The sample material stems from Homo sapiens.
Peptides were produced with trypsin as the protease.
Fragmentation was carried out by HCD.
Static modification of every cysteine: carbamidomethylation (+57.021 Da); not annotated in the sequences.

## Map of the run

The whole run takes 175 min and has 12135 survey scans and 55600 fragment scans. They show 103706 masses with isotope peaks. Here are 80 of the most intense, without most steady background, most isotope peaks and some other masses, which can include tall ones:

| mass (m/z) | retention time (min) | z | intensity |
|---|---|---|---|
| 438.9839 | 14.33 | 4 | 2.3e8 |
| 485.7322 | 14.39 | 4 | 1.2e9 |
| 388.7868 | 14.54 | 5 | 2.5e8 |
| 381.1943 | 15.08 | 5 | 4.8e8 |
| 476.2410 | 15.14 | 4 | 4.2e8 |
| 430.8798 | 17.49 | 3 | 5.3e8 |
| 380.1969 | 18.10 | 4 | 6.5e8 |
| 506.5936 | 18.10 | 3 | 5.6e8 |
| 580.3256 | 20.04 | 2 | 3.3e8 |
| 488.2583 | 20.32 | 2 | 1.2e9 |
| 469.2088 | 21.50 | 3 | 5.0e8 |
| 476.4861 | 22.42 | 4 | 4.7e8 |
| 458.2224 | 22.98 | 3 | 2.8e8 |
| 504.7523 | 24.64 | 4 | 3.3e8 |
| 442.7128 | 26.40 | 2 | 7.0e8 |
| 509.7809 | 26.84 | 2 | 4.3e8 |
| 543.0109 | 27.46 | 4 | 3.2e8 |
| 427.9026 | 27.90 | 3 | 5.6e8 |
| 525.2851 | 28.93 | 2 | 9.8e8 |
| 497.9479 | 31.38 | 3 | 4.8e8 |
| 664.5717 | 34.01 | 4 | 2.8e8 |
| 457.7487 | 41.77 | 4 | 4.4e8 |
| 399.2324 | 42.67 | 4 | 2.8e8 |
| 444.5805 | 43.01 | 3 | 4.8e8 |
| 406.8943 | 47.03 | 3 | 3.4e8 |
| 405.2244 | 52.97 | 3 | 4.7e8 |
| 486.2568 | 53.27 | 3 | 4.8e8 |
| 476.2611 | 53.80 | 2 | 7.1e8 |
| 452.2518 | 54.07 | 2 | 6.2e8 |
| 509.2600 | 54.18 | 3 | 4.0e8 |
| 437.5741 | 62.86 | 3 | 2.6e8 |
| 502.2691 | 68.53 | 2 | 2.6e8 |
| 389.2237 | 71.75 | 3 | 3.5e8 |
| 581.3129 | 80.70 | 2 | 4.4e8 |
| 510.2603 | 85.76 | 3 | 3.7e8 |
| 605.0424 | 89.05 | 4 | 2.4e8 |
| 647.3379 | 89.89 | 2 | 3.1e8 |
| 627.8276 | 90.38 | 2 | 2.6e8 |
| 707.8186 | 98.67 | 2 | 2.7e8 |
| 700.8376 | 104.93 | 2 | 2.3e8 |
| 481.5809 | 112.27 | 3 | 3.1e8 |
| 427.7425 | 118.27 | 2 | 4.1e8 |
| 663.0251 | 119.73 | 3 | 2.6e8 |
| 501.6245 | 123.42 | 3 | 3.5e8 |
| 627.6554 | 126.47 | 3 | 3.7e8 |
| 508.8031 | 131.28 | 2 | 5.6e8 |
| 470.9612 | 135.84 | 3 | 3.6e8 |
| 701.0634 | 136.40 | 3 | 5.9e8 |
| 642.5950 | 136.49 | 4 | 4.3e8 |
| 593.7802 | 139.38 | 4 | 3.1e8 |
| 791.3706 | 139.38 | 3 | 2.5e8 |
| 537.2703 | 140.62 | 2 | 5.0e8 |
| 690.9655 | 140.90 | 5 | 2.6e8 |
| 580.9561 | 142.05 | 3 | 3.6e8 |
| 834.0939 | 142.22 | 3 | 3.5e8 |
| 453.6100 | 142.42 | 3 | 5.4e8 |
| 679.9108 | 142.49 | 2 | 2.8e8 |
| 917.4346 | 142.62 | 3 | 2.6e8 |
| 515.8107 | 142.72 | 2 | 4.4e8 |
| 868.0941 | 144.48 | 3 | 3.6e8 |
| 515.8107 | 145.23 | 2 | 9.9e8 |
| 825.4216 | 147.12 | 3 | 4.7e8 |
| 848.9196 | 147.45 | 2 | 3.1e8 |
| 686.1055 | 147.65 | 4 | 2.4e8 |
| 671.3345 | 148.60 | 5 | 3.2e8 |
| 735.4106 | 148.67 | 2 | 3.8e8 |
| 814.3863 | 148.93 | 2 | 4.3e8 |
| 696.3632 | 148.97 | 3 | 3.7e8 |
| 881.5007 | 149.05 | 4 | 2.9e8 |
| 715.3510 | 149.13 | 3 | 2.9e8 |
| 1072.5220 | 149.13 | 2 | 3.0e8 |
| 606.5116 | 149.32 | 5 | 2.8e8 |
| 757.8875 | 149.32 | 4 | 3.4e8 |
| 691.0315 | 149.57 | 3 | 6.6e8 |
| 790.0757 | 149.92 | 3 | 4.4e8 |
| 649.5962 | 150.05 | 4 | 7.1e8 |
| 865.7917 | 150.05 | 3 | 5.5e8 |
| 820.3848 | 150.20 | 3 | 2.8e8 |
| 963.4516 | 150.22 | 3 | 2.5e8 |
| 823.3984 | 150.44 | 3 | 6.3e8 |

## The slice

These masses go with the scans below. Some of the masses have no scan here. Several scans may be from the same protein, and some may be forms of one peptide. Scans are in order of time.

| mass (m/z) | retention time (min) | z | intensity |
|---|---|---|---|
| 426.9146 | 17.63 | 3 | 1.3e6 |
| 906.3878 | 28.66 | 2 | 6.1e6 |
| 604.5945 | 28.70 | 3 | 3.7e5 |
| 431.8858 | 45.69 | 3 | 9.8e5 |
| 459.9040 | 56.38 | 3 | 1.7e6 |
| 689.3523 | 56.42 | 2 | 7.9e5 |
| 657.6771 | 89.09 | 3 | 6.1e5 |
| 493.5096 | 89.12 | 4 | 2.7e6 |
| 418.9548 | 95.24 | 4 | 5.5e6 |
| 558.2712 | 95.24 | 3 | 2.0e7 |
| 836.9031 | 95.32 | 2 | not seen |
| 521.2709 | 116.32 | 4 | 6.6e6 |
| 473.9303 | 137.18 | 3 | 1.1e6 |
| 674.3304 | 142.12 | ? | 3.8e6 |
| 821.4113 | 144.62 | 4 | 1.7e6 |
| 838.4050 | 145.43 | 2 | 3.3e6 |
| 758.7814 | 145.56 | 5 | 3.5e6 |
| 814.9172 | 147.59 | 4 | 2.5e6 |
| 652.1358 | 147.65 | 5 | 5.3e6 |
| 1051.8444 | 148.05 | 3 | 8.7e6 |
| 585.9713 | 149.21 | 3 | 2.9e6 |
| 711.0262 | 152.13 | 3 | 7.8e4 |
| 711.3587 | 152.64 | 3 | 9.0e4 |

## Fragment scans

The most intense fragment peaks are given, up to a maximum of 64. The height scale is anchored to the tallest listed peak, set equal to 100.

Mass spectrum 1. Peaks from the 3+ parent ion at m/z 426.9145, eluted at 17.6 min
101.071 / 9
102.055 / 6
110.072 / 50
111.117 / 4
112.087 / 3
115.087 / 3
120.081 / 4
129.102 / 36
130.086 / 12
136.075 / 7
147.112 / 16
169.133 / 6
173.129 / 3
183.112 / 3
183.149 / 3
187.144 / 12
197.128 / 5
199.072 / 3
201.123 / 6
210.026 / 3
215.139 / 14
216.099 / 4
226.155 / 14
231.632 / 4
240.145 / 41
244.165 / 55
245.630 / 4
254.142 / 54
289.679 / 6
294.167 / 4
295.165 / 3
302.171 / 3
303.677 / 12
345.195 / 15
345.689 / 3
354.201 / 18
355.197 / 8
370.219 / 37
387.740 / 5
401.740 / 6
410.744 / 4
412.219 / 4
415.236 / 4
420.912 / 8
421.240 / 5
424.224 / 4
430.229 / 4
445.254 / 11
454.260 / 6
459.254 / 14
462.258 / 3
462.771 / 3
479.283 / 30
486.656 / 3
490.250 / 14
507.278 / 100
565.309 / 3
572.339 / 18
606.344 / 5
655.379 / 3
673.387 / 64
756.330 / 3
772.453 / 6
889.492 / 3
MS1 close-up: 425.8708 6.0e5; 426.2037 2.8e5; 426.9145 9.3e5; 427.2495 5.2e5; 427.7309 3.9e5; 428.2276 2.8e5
Interpreted peaks:
- 101.071: imm Q
- 110.072: imm H
- 112.087: imm R-NH3
- 120.081: b2-NH3++
- 129.102: y1-H2O
- 130.086: y1-NH3
- 147.112: y1
- 173.129: internal VT-CO
- 183.112: internal VT-H2O
- 187.144: internal TL-CO
- 197.128: internal TL-H2O
- 201.123: internal VT
- 215.139: internal TL
- 216.099: internal SQ
- 226.155: y2-H2O
- 244.165: y2
- 245.630: b4-NH3++
- 254.142: b4++
- 295.165: b5-NH3++
- 302.171: internal TLS
- 303.677: b5++
- 345.195: b6-H2O++
- 345.689: b6-NH3++
- 354.201: b6++
- 355.197: y3-NH3
- 370.219: b3
- 401.740: b7-H2O++
- 410.744: b7++
- 420.912: precursor-H2O+++
- 421.240: precursor-NH3+++
- 430.229: internal TLSQ
- 445.254: b8-H2O++
- 454.260: b8++
- 459.254: y4
- 479.283: a4
- 490.250: b4-NH3
- 507.278: b4
- 572.339: y5
- 606.344: b5
- 655.379: y6-H2O
- 673.387: y6
- 772.453: y7
- 889.492: b8-H2O
First choice: RVNHVTLSQPK (0.99)

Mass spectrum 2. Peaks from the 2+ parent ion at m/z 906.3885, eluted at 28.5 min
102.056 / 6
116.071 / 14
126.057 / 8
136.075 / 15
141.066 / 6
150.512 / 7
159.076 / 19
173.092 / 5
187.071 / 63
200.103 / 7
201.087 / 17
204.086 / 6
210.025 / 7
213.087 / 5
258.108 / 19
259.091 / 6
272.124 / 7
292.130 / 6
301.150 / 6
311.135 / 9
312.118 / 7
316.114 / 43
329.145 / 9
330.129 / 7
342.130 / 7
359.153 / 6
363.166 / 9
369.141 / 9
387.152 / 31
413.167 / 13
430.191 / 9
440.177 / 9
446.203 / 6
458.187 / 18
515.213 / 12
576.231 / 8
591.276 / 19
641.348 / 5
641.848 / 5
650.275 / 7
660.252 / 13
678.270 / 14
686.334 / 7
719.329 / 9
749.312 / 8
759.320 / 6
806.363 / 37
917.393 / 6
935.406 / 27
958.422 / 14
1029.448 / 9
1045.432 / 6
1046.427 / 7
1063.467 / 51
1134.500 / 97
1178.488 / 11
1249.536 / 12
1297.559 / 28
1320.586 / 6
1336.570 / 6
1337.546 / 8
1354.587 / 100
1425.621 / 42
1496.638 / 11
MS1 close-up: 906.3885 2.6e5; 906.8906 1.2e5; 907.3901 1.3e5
Interpreted peaks:
- 102.056: imm E
- 136.075: imm Y
- 159.076: a2
- 173.092: internal EA-CO
- 187.071: b2
- 200.103: internal AQ
- 201.087: internal EA
- 258.108: internal QE
- 259.091: internal EE
- 272.124: internal EAA
- 292.130: internal AGY
- 311.135: internal AQE-H2O
- 312.118: internal EEA-H2O
- 316.114: b3
- 329.145: internal AQE
- 330.129: internal EEA
- 359.153: a4
- 363.166: internal YAQ
- 369.141: b4-H2O
- 387.152: b4
- 430.191: a5
- 440.177: b5-H2O
- 458.187: b5
- 515.213: b6
- 591.276: y5
- 650.275: a7
- 660.252: b7-H2O
- 678.270: b7
- 719.329: y6
- 749.312: b8
- 806.363: y7
- 917.393: y8-H2O
- 935.406: y8
- 1046.427: y9-NH3
- 1063.467: y9
- 1134.500: y10
- 1297.559: y11
- 1336.570: y12-H2O
- 1337.546: y12-NH3
- 1354.587: y12
- 1425.621: y13
- 1496.638: y14
First choice: GEEAAGYAQESQREEAS (0.99)

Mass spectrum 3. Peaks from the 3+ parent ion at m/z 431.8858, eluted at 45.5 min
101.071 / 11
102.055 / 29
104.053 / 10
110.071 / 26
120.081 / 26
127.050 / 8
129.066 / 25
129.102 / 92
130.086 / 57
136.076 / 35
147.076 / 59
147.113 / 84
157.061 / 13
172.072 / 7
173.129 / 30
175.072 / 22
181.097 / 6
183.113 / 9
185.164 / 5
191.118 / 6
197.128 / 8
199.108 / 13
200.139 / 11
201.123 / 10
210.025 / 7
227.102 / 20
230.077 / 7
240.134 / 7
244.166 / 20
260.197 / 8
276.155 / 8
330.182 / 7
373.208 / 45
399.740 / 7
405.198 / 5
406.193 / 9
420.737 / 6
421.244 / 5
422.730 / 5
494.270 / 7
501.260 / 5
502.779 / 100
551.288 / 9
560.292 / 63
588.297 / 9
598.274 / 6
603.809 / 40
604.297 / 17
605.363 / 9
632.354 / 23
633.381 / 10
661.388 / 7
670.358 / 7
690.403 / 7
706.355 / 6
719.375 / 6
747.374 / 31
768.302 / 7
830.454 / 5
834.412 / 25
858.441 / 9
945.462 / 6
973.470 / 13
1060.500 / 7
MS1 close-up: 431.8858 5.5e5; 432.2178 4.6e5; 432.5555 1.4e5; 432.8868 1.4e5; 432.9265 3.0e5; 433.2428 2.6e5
Interpreted peaks:
- 101.071: internal GA-CO
- 102.055: imm E
- 120.081: imm F
- 129.066: internal GA
- 129.102: y1-H2O
- 130.086: y1-NH3
- 147.076: a2
- 147.113: y1
- 157.061: b2-H2O
- 173.129: internal IS-CO
- 175.072: b2
- 183.113: internal IS-H2O
- 199.108: internal PE-CO
- 201.123: internal IS
- 227.102: internal PE
- 276.155: y2
- 373.208: y3
- 420.737: y8-NH3++
- 494.270: y9-NH3++
- 501.260: y5
- 502.779: y9++
- 551.288: y10-H2O++
- 560.292: y10++
- 588.297: y6
- 603.809: y11++
- 706.355: b6
First choice: SSDFRISGAPEK (0.99)

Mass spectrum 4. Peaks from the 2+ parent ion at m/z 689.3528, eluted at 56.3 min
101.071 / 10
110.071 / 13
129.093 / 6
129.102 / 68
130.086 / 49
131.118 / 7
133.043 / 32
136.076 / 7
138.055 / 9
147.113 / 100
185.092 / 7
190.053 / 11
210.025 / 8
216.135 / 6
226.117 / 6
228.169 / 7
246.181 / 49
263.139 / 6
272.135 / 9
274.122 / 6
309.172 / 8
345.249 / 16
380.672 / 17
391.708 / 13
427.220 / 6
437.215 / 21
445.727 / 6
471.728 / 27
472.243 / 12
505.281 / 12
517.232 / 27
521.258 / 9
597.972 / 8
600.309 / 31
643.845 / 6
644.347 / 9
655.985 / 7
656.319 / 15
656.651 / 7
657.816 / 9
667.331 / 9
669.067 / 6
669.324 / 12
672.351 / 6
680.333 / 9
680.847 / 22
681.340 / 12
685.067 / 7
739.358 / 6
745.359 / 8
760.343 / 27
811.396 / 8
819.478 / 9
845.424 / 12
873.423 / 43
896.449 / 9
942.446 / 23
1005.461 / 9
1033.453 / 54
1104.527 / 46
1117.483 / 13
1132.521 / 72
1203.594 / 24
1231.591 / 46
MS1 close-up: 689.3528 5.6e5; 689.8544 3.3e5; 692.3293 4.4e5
Interpreted peaks:
- 101.071: imm Q
- 129.102: y1-H2O
- 130.086: y1-NH3
- 133.043: imm C(cam)
- 147.113: y1
- 228.169: y2-H2O
- 246.181: y2
- 272.135: b2
- 274.122: internal CL
- 345.249: y3
- 380.672: b6++
- 437.215: b7++
- 505.281: y4
- 517.232: b8++
- 600.309: b5
- 760.343: b6
- 845.424: a7
- 873.423: b7
- 1005.461: a8
- 1033.453: b8
- 1104.527: a9
- 1132.521: b9
- 1203.594: y10-H2O
- 1231.591: b10
First choice: RDTVQCLCVVK (0.99)

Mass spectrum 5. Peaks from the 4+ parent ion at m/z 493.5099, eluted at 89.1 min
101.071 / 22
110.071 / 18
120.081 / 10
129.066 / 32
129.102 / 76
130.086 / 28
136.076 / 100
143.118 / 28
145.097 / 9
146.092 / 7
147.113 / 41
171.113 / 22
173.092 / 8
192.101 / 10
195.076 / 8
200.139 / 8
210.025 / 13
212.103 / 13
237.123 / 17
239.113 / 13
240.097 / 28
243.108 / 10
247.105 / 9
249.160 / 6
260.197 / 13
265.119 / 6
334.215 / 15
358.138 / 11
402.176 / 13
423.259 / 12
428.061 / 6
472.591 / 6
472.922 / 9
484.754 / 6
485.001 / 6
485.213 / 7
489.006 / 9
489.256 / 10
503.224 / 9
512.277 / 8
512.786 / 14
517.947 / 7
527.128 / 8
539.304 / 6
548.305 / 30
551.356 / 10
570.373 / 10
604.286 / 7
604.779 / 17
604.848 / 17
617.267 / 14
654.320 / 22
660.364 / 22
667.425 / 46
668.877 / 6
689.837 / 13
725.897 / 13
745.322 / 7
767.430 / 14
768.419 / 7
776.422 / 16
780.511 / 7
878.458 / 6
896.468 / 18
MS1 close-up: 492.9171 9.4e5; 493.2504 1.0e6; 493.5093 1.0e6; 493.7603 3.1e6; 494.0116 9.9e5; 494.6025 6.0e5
Interpreted peaks:
- 101.071: a1
- 129.102: y1-H2O
- 130.086: y1-NH3
- 136.076: imm Y
- 147.113: y1
- 200.139: internal AK
- 237.123: internal YT-CO
- 239.113: b2-H2O
- 240.097: b2-NH3
- 243.108: internal NQ
- 247.105: internal YT-H2O
- 260.197: y2
- 265.119: internal YT
- 402.176: b3-H2O
- 423.259: y3
- 489.006: precursor-H2O++++
- 489.256: precursor-NH3++++
- 503.224: b4-H2O
- 512.786: y8++
- 517.947: y13+++
- 539.304: y9-H2O++
- 548.305: y9++
- 551.356: y4
- 604.848: y10++
- 617.267: b5-H2O
- 660.364: y11-NH3++
- 668.877: y11++
- 725.897: y12++
- 745.322: b6-H2O
- 767.430: y6
- 776.422: y13++
- 878.458: y7-H2O
- 896.468: y7
First choice: QQYTNQLAKETDKYIK (0.99)

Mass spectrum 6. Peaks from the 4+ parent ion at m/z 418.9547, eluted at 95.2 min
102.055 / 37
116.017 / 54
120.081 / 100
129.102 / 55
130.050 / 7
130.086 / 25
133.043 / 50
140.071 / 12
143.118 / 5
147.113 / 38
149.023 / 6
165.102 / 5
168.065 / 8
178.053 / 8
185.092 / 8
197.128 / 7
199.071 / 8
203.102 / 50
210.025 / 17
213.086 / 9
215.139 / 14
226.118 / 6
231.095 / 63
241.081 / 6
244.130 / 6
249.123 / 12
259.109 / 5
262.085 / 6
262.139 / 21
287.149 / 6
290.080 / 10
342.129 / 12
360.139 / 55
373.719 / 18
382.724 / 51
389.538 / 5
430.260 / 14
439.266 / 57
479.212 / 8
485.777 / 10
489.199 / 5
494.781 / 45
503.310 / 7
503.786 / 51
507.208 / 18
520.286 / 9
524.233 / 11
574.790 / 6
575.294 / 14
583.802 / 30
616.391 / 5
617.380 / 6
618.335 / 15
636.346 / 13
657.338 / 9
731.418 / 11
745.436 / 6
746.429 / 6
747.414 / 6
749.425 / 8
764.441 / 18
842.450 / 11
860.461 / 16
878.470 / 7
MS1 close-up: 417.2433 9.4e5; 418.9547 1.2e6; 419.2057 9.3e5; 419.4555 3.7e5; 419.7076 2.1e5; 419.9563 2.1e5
Interpreted peaks:
- 102.055: imm E
- 120.081: imm F
- 129.102: y1-H2O
- 130.086: y1-NH3
- 133.043: imm C(cam)
- 147.113: y1
- 203.102: a2
- 213.086: b2-H2O
- 231.095: b2
- 244.130: y2-H2O
- 262.085: internal CE-CO
- 262.139: y2
- 290.080: internal CE
- 342.129: b3-H2O
- 360.139: b3
- 373.719: y6-H2O++
- 382.724: y6++
- 389.538: y9+++
- 430.260: y7-H2O++
- 439.266: y7++
- 479.212: a4
- 489.199: b4-H2O
- 494.781: y8-H2O++
- 503.310: internal FRAK
- 503.786: y8++
- 507.208: b4
- 575.294: y9-NH3++
- 583.802: y9++
- 657.338: y10++
- 746.429: y6-H2O
- 747.414: y6-NH3
- 764.441: y6
First choice: TEEFCEIFRAKDK (0.99)

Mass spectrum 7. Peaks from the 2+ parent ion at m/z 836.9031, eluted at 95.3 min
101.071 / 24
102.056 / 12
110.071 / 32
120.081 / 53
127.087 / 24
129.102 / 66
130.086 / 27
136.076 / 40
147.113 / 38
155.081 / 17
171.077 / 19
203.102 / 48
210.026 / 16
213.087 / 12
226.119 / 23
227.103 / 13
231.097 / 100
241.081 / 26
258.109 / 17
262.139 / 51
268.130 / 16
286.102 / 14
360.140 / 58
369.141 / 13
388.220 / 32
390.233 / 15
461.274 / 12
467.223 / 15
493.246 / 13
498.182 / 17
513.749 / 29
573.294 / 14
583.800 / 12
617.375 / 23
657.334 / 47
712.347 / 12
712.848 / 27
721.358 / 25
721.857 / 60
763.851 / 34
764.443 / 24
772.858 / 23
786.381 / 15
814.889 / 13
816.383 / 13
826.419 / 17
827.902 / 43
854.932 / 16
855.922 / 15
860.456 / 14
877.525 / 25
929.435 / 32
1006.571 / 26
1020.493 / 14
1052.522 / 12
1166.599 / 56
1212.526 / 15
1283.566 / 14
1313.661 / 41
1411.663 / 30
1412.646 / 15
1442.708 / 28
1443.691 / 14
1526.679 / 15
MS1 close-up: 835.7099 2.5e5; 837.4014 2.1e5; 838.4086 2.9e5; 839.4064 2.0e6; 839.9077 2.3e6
The same neutral mass as scan 6, in a different charge state and at about the same time. Recurring here: that scan's b2, b3, y1, y2, y6, y9++ and y10++.
Interpreted peaks:
- 102.056: imm E
- 120.081: imm F
- 129.102: y1-H2O
- 130.086: y1-NH3
- 147.113: y1
- 203.102: a2
- 213.087: b2-H2O
- 231.097: b2
- 262.139: y2
- 360.140: b3
- 390.233: y3
- 461.274: y4
- 583.800: y9++
- 617.375: y5
- 657.334: y10++
- 712.848: y11-H2O++
- 721.857: y11++
- 763.851: b12++
- 764.443: y6
- 786.381: y12++
- 827.902: precursor-H2O++
- 877.525: y7
- 1006.571: y8
- 1166.599: y9
- 1212.526: b9
- 1283.566: b10
- 1313.661: y10
- 1411.663: b11
- 1442.708: y11
- 1526.679: b12
First choice: TEEFCEIFRAKDK (0.99)

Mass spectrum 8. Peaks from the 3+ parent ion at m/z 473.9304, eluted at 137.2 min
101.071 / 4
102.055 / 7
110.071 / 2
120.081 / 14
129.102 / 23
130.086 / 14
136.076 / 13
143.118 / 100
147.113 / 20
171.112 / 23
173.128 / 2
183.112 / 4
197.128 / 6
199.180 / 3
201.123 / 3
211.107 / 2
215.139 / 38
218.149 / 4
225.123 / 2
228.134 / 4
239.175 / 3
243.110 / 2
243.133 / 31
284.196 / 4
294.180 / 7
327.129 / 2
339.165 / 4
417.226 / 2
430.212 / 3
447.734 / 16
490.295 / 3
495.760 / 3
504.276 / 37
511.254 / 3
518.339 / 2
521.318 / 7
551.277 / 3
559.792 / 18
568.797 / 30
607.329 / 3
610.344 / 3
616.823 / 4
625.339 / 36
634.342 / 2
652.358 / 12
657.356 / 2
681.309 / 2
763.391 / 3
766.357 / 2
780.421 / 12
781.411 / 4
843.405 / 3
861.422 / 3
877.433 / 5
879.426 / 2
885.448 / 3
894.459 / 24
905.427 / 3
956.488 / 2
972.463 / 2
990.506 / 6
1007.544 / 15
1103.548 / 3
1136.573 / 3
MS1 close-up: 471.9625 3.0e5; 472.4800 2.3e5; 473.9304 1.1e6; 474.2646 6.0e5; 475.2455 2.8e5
Interpreted peaks:
- 101.071: imm Q
- 102.055: imm E
- 120.081: imm F
- 129.102: y1-H2O
- 130.086: y1-NH3
- 143.118: a2
- 147.113: y1
- 171.112: b2
- 183.112: y3++
- 215.139: internal LE-CO
- 225.123: internal LE-H2O
- 228.134: internal LN
- 243.110: internal NQ
- 243.133: internal LE
- 284.196: b3
- 294.180: y2
- 417.226: y10+++
- 447.734: y7++
- 495.760: y8-NH3++
- 504.276: y8++
- 521.318: y4
- 559.792: y9-H2O++
- 568.797: y9++
- 616.823: y10-NH3++
- 625.339: y10++
- 652.358: y5
- 763.391: y6-NH3
- 780.421: y6
- 877.433: y7-NH3
- 894.459: y7
- 1007.544: y8
First choice: GLLELNQMRAFK (0.99)

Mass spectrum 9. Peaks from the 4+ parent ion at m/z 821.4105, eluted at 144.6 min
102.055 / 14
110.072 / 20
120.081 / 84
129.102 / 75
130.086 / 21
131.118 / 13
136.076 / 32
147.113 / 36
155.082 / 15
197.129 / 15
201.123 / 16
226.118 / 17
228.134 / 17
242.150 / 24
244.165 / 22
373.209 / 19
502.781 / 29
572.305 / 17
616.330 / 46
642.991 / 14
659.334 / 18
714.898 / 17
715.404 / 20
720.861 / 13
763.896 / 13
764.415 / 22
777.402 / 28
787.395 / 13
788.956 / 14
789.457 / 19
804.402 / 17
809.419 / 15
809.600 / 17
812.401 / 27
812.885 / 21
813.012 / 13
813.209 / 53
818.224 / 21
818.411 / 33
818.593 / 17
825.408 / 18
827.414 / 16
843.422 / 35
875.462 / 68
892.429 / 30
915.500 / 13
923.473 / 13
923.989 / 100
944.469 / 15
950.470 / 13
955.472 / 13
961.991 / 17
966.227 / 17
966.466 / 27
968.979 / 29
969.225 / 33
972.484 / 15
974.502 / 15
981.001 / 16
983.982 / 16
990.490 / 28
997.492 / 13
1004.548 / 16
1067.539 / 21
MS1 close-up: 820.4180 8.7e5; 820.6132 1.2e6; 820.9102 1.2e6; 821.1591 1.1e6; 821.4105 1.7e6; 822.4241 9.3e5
Interpreted peaks:
- 102.055: imm E
- 120.081: imm F
- 129.102: y1-H2O
- 130.086: y1-NH3
- 147.113: y1
- 197.129: internal PV
- 201.123: internal VT
- 226.118: b2-NH3
- 373.209: y3
- 502.781: y9++
- 572.305: b5
- 616.330: y17+++
- 659.334: b6
- 720.861: y13++
- 777.402: y14++
- 825.408: b8-H2O
- 843.422: b8
- 875.462: y16++
- 923.989: y17++
- 972.484: b9-H2O
- 981.001: y18++
- 990.490: b9
- 1004.548: y9
First choice: KNVTESPSFSAGDNPPVLFSSDFRISGAPEK via the M+2 peak (0.90)

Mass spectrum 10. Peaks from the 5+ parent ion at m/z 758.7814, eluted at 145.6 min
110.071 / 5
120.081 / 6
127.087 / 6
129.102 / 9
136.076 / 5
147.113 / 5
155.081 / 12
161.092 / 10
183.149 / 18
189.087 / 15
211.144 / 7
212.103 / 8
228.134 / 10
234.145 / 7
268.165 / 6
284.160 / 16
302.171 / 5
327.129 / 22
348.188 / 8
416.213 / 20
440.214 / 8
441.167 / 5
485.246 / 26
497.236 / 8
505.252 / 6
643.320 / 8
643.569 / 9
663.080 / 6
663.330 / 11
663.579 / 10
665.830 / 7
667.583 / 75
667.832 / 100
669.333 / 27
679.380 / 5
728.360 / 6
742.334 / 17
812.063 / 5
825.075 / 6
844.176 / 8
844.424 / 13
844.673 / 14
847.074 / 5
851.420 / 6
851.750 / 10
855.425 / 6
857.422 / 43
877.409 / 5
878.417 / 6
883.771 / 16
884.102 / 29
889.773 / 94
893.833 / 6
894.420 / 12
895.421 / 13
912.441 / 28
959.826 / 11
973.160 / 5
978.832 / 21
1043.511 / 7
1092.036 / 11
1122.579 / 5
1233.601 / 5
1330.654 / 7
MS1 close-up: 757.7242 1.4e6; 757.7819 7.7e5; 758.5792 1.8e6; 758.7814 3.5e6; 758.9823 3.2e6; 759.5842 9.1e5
Interpreted peaks:
- 110.071: imm H
- 120.081: imm F
- 127.087: internal GP-CO
- 129.102: y1-H2O
- 136.076: imm Y
- 147.113: y1
- 155.081: internal GP
- 161.092: a2
- 183.149: internal PL-CO
- 189.087: b2
- 211.144: internal PL
- 212.103: internal NP
- 228.134: internal LN
- 234.145: y2
- 268.165: internal LGP
- 284.160: b3-H2O
- 302.171: b3
- 327.129: internal PND
- 348.188: y3
- 416.213: b4
- 440.214: internal PNDL
- 485.246: y4
- 497.236: internal PNDLG
- 669.333: y11++
- 742.334: b7
- 825.075: y20+++
- 855.425: b8
- 857.422: y21+++
- 889.773: y22+++
- 895.421: b9-NH3
- 912.441: b9
- 959.826: y24+++
- 978.832: y25+++
- 1122.579: b11
First choice: TSLNPNDLGPLPPGWEERIHLDGRTFYIDHNSK via the M+1 peak (0.90)

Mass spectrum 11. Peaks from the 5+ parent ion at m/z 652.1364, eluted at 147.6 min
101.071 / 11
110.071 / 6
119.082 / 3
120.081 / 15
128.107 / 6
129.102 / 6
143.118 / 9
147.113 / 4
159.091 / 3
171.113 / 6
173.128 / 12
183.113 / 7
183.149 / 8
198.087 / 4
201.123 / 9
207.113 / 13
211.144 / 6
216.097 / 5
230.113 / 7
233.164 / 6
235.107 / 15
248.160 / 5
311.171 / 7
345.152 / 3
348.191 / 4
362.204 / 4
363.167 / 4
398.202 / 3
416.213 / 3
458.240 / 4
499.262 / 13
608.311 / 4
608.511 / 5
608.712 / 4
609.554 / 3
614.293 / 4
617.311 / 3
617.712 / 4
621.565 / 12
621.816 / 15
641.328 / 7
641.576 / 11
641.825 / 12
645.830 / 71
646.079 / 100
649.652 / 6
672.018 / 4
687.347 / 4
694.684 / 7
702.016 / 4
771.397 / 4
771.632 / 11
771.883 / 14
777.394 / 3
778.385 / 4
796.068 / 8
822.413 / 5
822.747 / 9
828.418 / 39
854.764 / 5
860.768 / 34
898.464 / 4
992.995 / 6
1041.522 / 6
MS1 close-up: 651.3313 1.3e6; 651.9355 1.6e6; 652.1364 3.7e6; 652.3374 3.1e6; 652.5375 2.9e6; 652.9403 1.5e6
Interpreted peaks:
- 101.071: imm Q
- 110.071: imm H
- 120.081: imm F
- 129.102: y1-H2O
- 147.113: y1
- 159.091: imm W
- 173.128: a2
- 183.113: b2-H2O
- 201.123: b2
- 248.160: y2
- 311.171: b3-H2O
- 348.191: internal SFL
- 362.204: y3
- 363.167: internal QSF
- 398.202: b4-H2O
- 416.213: b4
- 499.262: y4
- 614.293: y5
- 672.018: y17+++
- 796.068: y20+++
- 828.418: y21+++
- 860.768: y22+++
- 898.464: y23+++
First choice: VTQSFLPPGWEMRIAPNGRPFFIDHNTK via the M+1 peak (0.90)

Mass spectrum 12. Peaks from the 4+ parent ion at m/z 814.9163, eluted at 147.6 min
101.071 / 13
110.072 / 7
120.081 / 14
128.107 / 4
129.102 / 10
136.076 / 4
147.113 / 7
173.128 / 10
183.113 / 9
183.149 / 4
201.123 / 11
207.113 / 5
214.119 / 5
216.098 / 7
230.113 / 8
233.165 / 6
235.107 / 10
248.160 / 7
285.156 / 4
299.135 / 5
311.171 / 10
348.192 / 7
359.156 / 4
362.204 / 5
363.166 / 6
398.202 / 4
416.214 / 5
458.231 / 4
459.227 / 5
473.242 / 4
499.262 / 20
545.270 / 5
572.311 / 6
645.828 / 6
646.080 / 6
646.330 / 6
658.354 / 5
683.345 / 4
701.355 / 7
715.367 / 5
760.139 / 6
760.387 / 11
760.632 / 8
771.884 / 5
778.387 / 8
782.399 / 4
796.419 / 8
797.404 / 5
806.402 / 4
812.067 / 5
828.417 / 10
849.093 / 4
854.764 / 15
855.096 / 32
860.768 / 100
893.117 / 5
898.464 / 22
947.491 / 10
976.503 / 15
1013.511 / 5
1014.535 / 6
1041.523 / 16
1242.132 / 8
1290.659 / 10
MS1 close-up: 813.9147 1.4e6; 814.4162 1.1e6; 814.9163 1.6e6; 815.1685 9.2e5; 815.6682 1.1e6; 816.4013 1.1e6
Interpreted peaks:
- 101.071: imm Q
- 110.072: imm H
- 120.081: imm F
- 129.102: y1-H2O
- 147.113: y1
- 173.128: a2
- 183.113: b2-H2O
- 201.123: b2
- 207.113: internal SF-CO
- 216.098: internal QS
- 230.113: internal TQ
- 235.107: internal SF
- 248.160: y2
- 299.135: y5-NH3++
- 311.171: b3-H2O
- 348.192: internal SFL
- 362.204: y3
- 363.166: internal QSF
- 398.202: b4-H2O
- 416.214: b4
- 499.262: y4
- 545.270: b5-H2O
- 658.354: b6-H2O
- 828.417: y21+++
- 860.768: y22+++
- 898.464: y23+++
- 947.491: y24+++
- 976.503: y25+++
- 1242.132: y21++
- 1290.659: y22++
First choice: VTQSFLPPGWEMRIAPNGRPFFIDHNTK via the M+1 peak (0.90)

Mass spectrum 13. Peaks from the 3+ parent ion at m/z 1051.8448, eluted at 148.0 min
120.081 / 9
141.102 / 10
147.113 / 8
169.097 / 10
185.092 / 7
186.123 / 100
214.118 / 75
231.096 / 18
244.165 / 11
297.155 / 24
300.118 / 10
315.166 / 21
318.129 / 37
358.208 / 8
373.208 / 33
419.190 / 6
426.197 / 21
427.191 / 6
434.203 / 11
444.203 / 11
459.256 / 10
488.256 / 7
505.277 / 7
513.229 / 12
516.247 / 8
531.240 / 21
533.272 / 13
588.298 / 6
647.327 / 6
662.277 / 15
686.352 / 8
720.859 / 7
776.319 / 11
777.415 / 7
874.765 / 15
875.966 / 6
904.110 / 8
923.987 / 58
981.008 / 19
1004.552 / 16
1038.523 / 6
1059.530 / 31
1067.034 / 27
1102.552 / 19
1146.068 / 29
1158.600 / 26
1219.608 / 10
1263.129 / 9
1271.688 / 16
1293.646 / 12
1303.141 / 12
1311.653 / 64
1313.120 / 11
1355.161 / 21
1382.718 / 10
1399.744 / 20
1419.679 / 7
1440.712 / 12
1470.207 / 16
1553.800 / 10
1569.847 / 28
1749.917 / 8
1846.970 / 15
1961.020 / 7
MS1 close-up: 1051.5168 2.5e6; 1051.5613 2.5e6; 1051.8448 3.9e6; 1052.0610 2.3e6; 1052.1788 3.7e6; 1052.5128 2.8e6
Interpreted peaks:
- 120.081: imm F
- 141.102: internal AP-CO
- 147.113: y1
- 169.097: internal AP
- 185.092: internal SP
- 186.123: a2
- 214.118: b2
- 231.096: internal TE
- 297.155: b3-H2O
- 300.118: internal TES-H2O
- 315.166: b3
- 318.129: internal TES
- 373.208: y3
- 419.190: internal SPSF
- 426.197: b4-H2O
- 513.229: b5-H2O
- 531.240: b5
- 588.298: y6
- 647.327: y12++
- 720.859: y13++
- 923.987: y17++
- 981.008: y18++
- 1004.552: y9
- 1038.523: y19++
- 1067.034: y20++
- 1102.552: y21++
- 1146.068: y22++
- 1219.608: y23++
- 1263.129: y24++
- 1293.646: y12
- 1303.141: y25-NH3++
- 1311.653: y25++
- 1419.679: y27++
- 1440.712: y13
- 1470.207: y28++
- 1553.800: y14
- 1749.917: y16
- 1846.970: y17
- 1961.020: y18
First choice: NVTESPSFSAGDNPPVLFSSDFRISGAPEK via the M+1 peak (0.99)

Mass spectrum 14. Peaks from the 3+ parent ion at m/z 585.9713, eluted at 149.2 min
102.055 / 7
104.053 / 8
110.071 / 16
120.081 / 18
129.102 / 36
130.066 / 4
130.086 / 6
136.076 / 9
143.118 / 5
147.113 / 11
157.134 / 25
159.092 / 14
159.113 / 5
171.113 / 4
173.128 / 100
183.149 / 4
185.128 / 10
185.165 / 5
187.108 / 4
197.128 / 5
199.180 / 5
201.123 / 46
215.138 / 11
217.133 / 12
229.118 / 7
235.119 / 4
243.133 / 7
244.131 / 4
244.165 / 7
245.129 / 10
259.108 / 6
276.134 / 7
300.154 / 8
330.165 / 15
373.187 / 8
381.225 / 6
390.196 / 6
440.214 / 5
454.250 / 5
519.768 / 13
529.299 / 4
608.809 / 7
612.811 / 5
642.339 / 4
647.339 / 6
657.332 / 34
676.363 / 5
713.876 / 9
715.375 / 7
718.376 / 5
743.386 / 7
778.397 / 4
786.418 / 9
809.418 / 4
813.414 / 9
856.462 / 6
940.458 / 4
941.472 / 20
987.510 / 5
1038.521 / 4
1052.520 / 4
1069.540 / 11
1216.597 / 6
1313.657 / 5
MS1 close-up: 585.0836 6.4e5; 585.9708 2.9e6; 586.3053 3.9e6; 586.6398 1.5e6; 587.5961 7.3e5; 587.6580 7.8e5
Interpreted peaks:
- 102.055: imm E
- 104.053: imm M
- 110.071: imm H
- 120.081: imm F
- 159.092: imm W
- 173.128: a2
- 201.123: b2
- 215.138: internal LE-CO
- 217.133: internal PF-CO
- 243.133: internal LE
- 245.129: internal PF
- 276.134: y2
- 330.165: b3
- 373.187: internal PFQ
- 608.809: y10++
- 657.332: y11++
- 676.363: y5
- 713.876: y12++
- 778.397: y13++
- 813.414: y6
- 941.472: y8
- 1052.520: y9-NH3
- 1069.540: y9
- 1216.597: y10
- 1313.657: y11
First choice: SLELPFQGAHRLMWA (0.99)

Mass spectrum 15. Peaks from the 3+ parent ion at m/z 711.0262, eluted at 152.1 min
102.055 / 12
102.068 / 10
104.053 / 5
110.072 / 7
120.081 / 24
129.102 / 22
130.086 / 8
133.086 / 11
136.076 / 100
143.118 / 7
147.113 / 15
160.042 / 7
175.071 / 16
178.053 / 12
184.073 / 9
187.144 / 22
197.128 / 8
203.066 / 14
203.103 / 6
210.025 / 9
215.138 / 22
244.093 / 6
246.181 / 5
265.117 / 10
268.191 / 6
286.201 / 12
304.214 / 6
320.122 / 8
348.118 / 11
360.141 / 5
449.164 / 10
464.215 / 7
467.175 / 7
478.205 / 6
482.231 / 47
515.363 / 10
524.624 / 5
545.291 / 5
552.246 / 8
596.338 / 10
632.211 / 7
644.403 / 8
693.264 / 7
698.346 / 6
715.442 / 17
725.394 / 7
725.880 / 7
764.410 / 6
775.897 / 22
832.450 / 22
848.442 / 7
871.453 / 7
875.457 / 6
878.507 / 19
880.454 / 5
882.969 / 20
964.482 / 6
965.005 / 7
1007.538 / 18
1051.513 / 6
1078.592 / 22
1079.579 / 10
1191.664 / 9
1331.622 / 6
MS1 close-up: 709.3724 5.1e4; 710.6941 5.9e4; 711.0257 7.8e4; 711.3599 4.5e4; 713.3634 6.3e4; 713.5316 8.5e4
Interpreted peaks:
- 102.055: imm E
- 129.102: y1-H2O
- 130.086: y1-NH3
- 136.076: imm Y
- 147.113: y1
- 175.071: a2
- 187.144: internal TL-CO
- 197.128: internal TL-H2O
- 203.066: b2
- 215.138: internal TL
- 246.181: y2
- 265.117: internal YT
- 348.118: b3-H2O
- 360.141: internal TEE
- 449.164: b4-H2O
- 467.175: b4
- 515.363: y4
- 596.338: y10++
- 644.403: y5
- 715.442: y6
- 725.394: y12++
- 775.897: y13++
- 832.450: y14++
- 878.507: y7
- 882.969: y15++
- 1007.538: y8
- 1078.592: y9
- 1191.664: y10
First choice: DSYTLTEELAEYAEIRVK via the M+1 peak (0.99)

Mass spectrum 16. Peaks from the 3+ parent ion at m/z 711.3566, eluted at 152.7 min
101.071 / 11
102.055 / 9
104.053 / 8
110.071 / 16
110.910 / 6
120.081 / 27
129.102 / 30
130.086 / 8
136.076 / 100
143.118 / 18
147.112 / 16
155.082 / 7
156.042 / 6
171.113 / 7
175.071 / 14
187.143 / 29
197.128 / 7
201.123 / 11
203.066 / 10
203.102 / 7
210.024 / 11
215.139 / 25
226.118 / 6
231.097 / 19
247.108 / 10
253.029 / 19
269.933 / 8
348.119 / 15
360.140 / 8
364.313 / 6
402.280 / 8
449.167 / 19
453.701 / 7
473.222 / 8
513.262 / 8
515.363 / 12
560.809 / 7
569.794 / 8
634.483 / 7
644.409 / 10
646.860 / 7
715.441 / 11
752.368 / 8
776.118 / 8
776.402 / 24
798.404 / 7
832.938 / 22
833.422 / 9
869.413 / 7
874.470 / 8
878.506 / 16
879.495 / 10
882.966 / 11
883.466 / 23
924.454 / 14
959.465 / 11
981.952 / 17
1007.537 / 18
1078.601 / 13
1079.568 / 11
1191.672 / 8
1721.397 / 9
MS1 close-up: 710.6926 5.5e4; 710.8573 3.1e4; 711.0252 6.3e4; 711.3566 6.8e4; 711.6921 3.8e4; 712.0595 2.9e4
Interpreted peaks:
- 102.055: imm E
- 129.102: y1-H2O
- 130.086: y1-NH3
- 136.076: imm Y
- 147.112: y1
- 175.071: a2
- 203.066: b2
- 348.119: b3-H2O
- 360.140: internal TEE
- 402.280: y3
- 449.167: b4-H2O
- 473.222: internal LTEE
- 515.363: y4
- 644.409: y5
- 715.441: y6
- 874.470: y15-NH3++
- 878.506: y7
- 882.966: y15++
- 883.466: y15++ isotope
- 1007.537: y8
- 1078.601: y9
- 1191.672: y10
First choice: DSYTLTEELAEYAEIRVK via the M+2 peak (0.99)

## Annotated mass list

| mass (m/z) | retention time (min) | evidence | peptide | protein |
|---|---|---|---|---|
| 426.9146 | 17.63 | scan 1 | RVNHVTLSQPK | B2M |
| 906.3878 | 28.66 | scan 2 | GEEAAGYAQESQREEAS | CAMKV |
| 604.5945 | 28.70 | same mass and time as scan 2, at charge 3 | GEEAAGYAQESQREEAS | CAMKV |
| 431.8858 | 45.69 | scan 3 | SSDFRISGAPEK | MAG |
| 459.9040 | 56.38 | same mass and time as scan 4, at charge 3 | RDTVQCLCVVK | MAG |
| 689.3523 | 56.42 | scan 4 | RDTVQCLCVVK | MAG |
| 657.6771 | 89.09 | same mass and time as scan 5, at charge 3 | QQYTNQLAKETDKYIK | STX7 |
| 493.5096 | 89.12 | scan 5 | QQYTNQLAKETDKYIK | STX7 |
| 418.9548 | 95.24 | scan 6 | TEEFCEIFRAKDK | CAMKV |
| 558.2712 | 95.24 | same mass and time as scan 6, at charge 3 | TEEFCEIFRAKDK | CAMKV |
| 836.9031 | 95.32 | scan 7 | TEEFCEIFRAKDK | CAMKV |
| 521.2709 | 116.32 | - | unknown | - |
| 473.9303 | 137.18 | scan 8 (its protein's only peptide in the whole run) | GLLELNQMRAFK | L3HYPDH (rests on one peptide) |
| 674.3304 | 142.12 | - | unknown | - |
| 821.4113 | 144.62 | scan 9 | KNVTESPSFSAGDNPPVLFSSDFRISGAPEK via the M+2 peak | MAG |
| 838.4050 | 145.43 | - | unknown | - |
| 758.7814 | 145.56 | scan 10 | TSLNPNDLGPLPPGWEERIHLDGRTFYIDHNSK via the M+1 peak | NEDD4L |
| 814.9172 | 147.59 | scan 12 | VTQSFLPPGWEMRIAPNGRPFFIDHNTK via the M+1 peak | NEDD4L |
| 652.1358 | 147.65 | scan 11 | VTQSFLPPGWEMRIAPNGRPFFIDHNTK via the M+1 peak | NEDD4L |
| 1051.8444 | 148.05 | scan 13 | NVTESPSFSAGDNPPVLFSSDFRISGAPEK via the M+1 peak | MAG |
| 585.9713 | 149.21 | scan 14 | SLELPFQGAHRLMWA | MAG |
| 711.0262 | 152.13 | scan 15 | DSYTLTEELAEYAEIRVK via the M+1 peak | MAG |
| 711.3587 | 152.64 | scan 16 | DSYTLTEELAEYAEIRVK via the M+2 peak | MAG |

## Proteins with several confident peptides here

- Scans 2, 6 and 7: 2 peptides of CaM kinase-like vesicle-associated protein (CAMKV, Q8NCB2). These scans cover residues 32-44 and 485-501 of its 501 residues.
- Scans 3, 4, 9, 13, 14, 15 and 16: 6 peptides of Myelin-associated glycoprotein (MAG, P20916). These scans cover residues 425-435, 498-512, 540-570 and 609-626 of its 626 residues.
- Scans 10, 11 and 12: 2 peptides of E3 ubiquitin-protein ligase NEDD4-like (NEDD4L, Q96PU5). These scans cover residues 494-521 and 540-572 of its 975 residues.